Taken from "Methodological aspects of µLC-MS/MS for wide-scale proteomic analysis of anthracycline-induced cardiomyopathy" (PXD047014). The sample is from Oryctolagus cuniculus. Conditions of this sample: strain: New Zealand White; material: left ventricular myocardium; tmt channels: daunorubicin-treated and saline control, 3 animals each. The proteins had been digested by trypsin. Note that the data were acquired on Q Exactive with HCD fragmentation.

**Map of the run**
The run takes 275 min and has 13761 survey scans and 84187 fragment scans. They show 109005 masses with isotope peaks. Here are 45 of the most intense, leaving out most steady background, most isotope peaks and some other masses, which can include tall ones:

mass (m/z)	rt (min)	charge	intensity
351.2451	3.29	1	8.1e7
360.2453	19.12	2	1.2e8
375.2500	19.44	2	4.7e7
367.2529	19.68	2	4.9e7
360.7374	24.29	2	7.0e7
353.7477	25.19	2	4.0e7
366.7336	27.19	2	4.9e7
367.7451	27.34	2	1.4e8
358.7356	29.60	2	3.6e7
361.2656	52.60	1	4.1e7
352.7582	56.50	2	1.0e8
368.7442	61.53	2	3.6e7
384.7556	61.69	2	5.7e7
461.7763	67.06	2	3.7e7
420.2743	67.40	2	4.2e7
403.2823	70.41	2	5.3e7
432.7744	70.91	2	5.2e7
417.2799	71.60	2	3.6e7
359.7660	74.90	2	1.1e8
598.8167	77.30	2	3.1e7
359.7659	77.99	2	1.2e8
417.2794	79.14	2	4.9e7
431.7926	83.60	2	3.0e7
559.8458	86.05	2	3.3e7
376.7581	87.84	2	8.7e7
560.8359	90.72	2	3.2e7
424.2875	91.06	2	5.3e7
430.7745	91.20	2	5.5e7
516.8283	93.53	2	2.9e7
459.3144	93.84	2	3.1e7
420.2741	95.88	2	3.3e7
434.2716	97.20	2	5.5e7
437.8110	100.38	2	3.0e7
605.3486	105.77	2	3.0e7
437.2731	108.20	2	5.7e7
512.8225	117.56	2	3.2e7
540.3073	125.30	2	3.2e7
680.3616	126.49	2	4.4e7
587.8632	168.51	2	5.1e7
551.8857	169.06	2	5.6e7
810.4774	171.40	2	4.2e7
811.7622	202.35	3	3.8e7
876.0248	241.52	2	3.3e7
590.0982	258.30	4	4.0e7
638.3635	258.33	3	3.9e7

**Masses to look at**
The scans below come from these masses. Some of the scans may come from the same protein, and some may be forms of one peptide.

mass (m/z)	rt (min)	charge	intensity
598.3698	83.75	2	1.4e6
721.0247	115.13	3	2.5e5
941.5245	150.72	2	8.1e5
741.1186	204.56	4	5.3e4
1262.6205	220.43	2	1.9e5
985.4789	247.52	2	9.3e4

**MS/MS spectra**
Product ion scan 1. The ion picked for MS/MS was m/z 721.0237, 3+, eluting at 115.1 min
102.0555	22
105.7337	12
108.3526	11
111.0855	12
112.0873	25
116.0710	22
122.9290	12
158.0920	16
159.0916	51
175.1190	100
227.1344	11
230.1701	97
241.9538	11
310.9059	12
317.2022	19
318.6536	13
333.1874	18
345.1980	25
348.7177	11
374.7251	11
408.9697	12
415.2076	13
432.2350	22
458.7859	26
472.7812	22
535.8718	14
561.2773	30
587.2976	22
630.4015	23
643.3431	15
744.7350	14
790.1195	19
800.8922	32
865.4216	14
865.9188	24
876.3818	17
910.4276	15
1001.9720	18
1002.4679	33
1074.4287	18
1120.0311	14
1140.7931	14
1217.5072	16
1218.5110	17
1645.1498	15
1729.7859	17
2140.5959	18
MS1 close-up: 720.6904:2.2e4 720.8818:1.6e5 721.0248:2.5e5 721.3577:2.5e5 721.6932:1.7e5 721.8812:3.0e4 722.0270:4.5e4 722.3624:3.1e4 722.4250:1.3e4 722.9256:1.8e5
Top candidate: (tmt)-N(deam)QNK(tmt)PEDEADEWAR, probability 90% / (tmt)-NQN(deam)K(tmt)PEDEADEWAR, probability 5%
Localization is not certain.
Protein: LIM domain binding 3 (LDB3, A0A5F9D453)
Peak assignments for the leading candidate: imm(E) = 102.0555, imm(R-NH3) = 112.0873, y1-NH3 = 158.0920, imm(W) = 159.0916, y1 = 175.1190, tag ion = 230.1701, a1 = 317.2022, b1 = 345.1980, y3-NH3 = 415.2076, y3 = 432.2350, b4^2 = 472.7812, y4 = 561.2773, b3 = 587.2976, b7^2 = 643.3431, b10^2 = 800.8922, b11^2 = 865.4216, b11^2 13C = 865.9188, y7 = 876.3818, y10 = 1217.5072, y10 13C = 1218.5110

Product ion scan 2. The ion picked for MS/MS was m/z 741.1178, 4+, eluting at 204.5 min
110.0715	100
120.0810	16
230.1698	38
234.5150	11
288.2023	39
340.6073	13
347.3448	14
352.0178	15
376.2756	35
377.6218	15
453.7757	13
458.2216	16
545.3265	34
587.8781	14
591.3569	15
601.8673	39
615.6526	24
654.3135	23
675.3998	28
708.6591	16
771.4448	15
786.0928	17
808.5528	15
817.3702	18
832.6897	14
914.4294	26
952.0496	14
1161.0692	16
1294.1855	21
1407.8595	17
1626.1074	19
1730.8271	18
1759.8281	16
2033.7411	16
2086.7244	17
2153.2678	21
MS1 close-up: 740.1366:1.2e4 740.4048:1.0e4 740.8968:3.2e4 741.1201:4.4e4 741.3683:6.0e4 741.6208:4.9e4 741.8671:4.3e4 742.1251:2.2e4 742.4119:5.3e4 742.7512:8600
Top candidate: (tmt)-K(tmt)PFGNSLFHMEDGEPYC(mmts)EK(tmt), probability 90%
Protein: LIM domain binding 3 (LDB3, A0A5F9D453)
Peak assignments: imm(H) = 110.0715, imm(F) = 120.0810, tag ion = 230.1698, y1 = 376.2756, b6^2 = 545.3265, b7^2 = 601.8673, y3 = 654.3135, b8^2 = 675.3998, y4 = 817.3702, y5 = 914.4294

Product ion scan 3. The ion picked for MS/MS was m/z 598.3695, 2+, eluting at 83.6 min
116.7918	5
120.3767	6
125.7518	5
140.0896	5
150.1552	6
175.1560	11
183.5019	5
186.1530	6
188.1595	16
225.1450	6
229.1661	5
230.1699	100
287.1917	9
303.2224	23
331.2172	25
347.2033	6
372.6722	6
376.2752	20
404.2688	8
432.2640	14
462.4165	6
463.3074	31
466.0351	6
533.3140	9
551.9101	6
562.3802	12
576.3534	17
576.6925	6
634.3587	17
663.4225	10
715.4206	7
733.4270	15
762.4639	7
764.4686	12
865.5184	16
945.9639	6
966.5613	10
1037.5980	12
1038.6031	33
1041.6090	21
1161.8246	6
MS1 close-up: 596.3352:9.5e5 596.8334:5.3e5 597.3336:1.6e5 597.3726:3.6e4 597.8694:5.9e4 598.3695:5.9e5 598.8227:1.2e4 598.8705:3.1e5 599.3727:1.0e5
Top candidate: (tmt)-TTTTVSK(tmt), probability 99%
Protein: LIM domain binding 3 (LDB3, A0A5F9D453)
Peak assignments: tag ion = 230.1699, a1 = 303.2224, b1 = 331.2172, y1 = 376.2752, a2 = 404.2688, b2 = 432.2640, y2 = 463.3074, b3 = 533.3140, y3 = 562.3802, b4 = 634.3587, y4 = 663.4225, b5-H2O = 715.4206, b5 = 733.4270, y5 = 764.4686, y6 = 865.5184

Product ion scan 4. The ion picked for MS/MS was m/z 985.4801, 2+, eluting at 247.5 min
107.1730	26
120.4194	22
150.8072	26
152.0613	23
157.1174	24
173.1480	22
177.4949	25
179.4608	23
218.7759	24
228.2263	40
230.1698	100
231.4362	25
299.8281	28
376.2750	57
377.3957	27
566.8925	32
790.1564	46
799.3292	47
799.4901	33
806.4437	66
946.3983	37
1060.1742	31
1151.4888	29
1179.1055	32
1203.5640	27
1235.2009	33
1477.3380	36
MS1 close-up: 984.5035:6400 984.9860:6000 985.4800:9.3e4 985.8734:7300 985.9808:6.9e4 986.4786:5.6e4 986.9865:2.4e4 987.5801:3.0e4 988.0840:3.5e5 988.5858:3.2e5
Top candidate: (tmt)-C(mmts)YEQFFAPLC(mmts)AK(tmt), probability 90%
Protein: LIM domain binding 3 (LDB3, A0A5F9D453)
Peak assignments: tag ion = 230.1698, y1 = 376.2750, b4 = 799.3292, y5 = 806.4437, b5 = 946.3983

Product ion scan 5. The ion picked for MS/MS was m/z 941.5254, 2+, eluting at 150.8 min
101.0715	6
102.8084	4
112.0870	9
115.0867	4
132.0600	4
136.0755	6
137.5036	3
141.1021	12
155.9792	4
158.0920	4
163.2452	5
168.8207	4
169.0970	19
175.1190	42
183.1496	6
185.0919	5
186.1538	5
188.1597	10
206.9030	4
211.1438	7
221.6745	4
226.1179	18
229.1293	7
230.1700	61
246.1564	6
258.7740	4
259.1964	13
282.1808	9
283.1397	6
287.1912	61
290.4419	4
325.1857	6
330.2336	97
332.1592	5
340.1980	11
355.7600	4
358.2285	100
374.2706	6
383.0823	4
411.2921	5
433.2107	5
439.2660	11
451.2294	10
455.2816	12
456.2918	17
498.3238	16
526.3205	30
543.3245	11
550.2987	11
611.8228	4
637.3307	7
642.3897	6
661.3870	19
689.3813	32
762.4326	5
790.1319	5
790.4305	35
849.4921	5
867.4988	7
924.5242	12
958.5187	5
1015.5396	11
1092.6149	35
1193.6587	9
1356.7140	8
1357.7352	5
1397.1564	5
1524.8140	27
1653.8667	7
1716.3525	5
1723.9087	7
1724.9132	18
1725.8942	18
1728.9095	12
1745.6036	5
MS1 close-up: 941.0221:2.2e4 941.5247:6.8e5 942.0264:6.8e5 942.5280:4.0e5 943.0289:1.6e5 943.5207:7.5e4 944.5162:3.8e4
Top candidate: (tmt)-GAPAYTPAGPQVSPLAR, probability 99%
Protein: LIM domain binding 3 (LDB3, A0A5F9D453)
Peak assignments: imm(Q) = 101.0715, imm(R-NH3) = 112.0870, imm(Y) = 136.0755, int(AP-CO) = 141.1021, y1-NH3 = 158.0920, int(AP) = 169.0970, y1 = 175.1190, int(PL-CO) = 183.1496, int(SP) = 185.0919, int(PL) = 211.1438, int(PQ) = 226.1179, y2-NH3 = 229.1293, tag ion = 230.1700, y2 = 246.1564, a1 = 259.1964, int(PLA) = 282.1808, int(GPQ) = 283.1397, b1 = 287.1912, int(PQV) = 325.1857, a2 = 330.2336, int(PAY) = 332.1592, b2 = 358.2285, int(PAYT) = 433.2107, y4-NH3 = 439.2660, int(PAGPQ) = 451.2294, b3 = 455.2816, y4 = 456.2918, a4 = 498.3238, b4 = 526.3205, y5 = 543.3245, int(PAGPQV) = 550.2987, y6 = 642.3897, a5 = 661.3870, b5 = 689.3813, a6 = 762.4326, b6 = 790.4305, y8-H2O = 849.4921, y8 = 867.4988, y9 = 924.5242, b8 = 958.5187, b9 = 1015.5396, y11 = 1092.6149, y12 = 1193.6587, y13 = 1356.7140, y15 = 1524.8140

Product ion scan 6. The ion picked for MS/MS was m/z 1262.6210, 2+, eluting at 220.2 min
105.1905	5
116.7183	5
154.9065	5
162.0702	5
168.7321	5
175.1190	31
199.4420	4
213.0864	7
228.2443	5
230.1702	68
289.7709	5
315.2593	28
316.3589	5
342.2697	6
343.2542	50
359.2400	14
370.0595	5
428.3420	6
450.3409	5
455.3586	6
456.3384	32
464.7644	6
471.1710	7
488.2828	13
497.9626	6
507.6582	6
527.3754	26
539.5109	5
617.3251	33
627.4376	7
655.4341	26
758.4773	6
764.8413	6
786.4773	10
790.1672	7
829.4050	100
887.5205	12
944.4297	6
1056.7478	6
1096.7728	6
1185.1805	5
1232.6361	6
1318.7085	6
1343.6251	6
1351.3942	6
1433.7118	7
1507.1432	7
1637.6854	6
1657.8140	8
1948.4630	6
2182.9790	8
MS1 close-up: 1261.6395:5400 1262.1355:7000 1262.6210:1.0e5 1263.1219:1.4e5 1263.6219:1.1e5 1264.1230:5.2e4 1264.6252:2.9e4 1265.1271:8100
Top candidate: (tmt)-ILAQMTGTEFMQDPDEEALR, probability 99%
Protein: LIM domain binding 3 (LDB3, A0A5F9D453)
Peak assignments: y1 = 175.1190, int(DP) = 213.0864, tag ion = 230.1702, a1 = 315.2593, b1 = 343.2542, y3 = 359.2400, a2 = 428.3420, b2 = 456.3384, int(PDEE) = 471.1710, y4 = 488.2828, b3 = 527.3754, y5 = 617.3251, a4 = 627.4376, b4 = 655.4341, a5 = 758.4773, b5 = 786.4773, y7 = 829.4050, b6 = 887.5205, y8 = 944.4297

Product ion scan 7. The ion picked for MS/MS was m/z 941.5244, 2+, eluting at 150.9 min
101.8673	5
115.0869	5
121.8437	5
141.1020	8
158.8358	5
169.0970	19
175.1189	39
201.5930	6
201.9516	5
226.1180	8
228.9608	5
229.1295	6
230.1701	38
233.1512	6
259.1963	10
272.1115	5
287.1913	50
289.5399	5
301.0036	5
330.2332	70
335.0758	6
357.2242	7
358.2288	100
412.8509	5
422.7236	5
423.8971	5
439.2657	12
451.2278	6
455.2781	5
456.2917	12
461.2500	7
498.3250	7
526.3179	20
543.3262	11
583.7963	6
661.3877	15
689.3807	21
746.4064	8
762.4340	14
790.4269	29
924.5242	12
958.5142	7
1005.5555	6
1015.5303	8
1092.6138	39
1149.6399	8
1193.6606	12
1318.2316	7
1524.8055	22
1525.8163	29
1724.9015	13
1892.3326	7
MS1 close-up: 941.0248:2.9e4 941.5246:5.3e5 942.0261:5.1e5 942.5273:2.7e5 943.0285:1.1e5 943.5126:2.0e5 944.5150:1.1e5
Same precursor as scan 5 and at about the same time. Recurring here: that scan's b9, y1, y4, y5, y9, y11, y12 and y15.
Top candidate: (tmt)-GAPAYTPAGPQVSPLAR, probability 99%
Protein: LIM domain binding 3 (LDB3, A0A5F9D453)
Peak assignments: int(AP-CO) = 141.1020, int(AP) = 169.0970, y1 = 175.1189, int(PQ) = 226.1180, y2-NH3 = 229.1295, tag ion = 230.1701, a1 = 259.1963, b1 = 287.1913, a2 = 330.2332, b2 = 358.2288, y4-NH3 = 439.2657, int(PAGPQ) = 451.2278, b3 = 455.2781, y4 = 456.2917, a4 = 498.3250, b4 = 526.3179, y5 = 543.3262, a5 = 661.3877, b5 = 689.3807, a6 = 762.4340, b6 = 790.4269, y9 = 924.5242, b8 = 958.5142, b9 = 1015.5303, y11 = 1092.6138, y12 = 1193.6606, y15 = 1524.8055, y15 13C = 1525.8163

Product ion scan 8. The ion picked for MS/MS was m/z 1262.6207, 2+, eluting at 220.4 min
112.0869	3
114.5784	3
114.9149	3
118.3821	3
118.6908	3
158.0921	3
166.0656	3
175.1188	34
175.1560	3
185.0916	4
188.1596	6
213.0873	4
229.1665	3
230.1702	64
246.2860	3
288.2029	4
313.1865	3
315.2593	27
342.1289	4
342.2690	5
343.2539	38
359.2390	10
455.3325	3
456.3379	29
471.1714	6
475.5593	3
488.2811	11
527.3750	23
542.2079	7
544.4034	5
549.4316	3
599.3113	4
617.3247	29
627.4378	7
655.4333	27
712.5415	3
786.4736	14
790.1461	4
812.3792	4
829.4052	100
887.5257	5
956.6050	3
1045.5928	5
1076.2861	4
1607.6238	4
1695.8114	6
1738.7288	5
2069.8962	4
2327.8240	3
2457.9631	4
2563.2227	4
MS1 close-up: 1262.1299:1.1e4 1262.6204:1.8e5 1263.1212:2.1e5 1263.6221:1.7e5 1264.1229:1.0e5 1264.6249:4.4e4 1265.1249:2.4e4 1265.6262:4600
The same precursor as scan 6 and at about the same time. Shared peaks include that scan's b4, b5, b6, y1, y3, y4, y5 and y7.
Top candidate: (tmt)-ILAQMTGTEFMQDPDEEALR, probability 99%
Protein: LIM domain binding 3 (LDB3, A0A5F9D453)
Peak assignments: imm(R-NH3) = 112.0869, y1-NH3 = 158.0921, y1 = 175.1188, int(DP-CO) = 185.0916, int(DP) = 213.0873, tag ion = 230.1702, y2 = 288.2029, int(LAQ) = 313.1865, a1 = 315.2593, int(PDE) = 342.1289, b1 = 343.2539, y3 = 359.2390, b2 = 456.3379, int(PDEE) = 471.1714, y4 = 488.2811, b3 = 527.3750, int(PDEEA) = 542.2079, y5-H2O = 599.3113, y5 = 617.3247, a4 = 627.4378, b4 = 655.4333, b5 = 786.4736, y7-NH3 = 812.3792, y7 = 829.4052, b6 = 887.5257, b8 = 1045.5928

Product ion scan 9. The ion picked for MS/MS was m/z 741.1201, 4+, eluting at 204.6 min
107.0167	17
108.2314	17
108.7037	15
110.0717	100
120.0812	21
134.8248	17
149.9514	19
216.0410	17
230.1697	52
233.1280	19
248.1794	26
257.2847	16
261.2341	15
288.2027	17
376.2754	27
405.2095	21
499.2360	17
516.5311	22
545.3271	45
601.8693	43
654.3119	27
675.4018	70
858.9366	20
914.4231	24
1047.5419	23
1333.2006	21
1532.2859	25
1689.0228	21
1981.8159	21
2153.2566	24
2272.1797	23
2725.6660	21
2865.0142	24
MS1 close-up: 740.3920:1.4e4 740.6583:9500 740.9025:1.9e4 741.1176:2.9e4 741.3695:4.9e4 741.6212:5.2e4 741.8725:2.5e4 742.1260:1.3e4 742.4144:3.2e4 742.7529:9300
The same precursor as scan 2 and at about the same time. The peaks in common include scan 2's b6^2, b7^2, b8^2, y1, y3 and y5.
Top candidate: (tmt)-K(tmt)PFGNSLFHMEDGEPYC(mmts)EK(tmt), probability 90%
Protein: LIM domain binding 3 (LDB3, A0A5F9D453)
Peak assignments: imm(H) = 110.0717, imm(F) = 120.0812, tag ion = 230.1697, y1 = 376.2754, b6^2 = 545.3271, b7^2 = 601.8693, y3 = 654.3119, b8^2 = 675.4018, y5 = 914.4231

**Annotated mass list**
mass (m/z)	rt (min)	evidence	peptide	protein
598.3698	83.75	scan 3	(tmt)-TTTTVSK(tmt)	LDB3
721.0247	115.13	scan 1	(tmt)-N(deam)QNK(tmt)PEDEADEWAR (site uncertain)	LDB3
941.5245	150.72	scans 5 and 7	(tmt)-GAPAYTPAGPQVSPLAR	LDB3
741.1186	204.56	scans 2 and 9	(tmt)-K(tmt)PFGNSLFHMEDGEPYC(mmts)EK(tmt)	LDB3
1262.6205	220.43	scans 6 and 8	(tmt)-ILAQMTGTEFMQDPDEEALR	LDB3
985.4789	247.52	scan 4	(tmt)-C(mmts)YEQFFAPLC(mmts)AK(tmt)	LDB3

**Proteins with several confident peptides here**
- Scans 1, 2, 3, 4, 5, 6, 7, 8 and 9: 6 peptides of LIM domain binding 3 (LDB3, A0A5F9D453). These scans cover residues 309-322, 334-353, 546-552, 558-574, 642-653 and 682-700 of its 768 residues.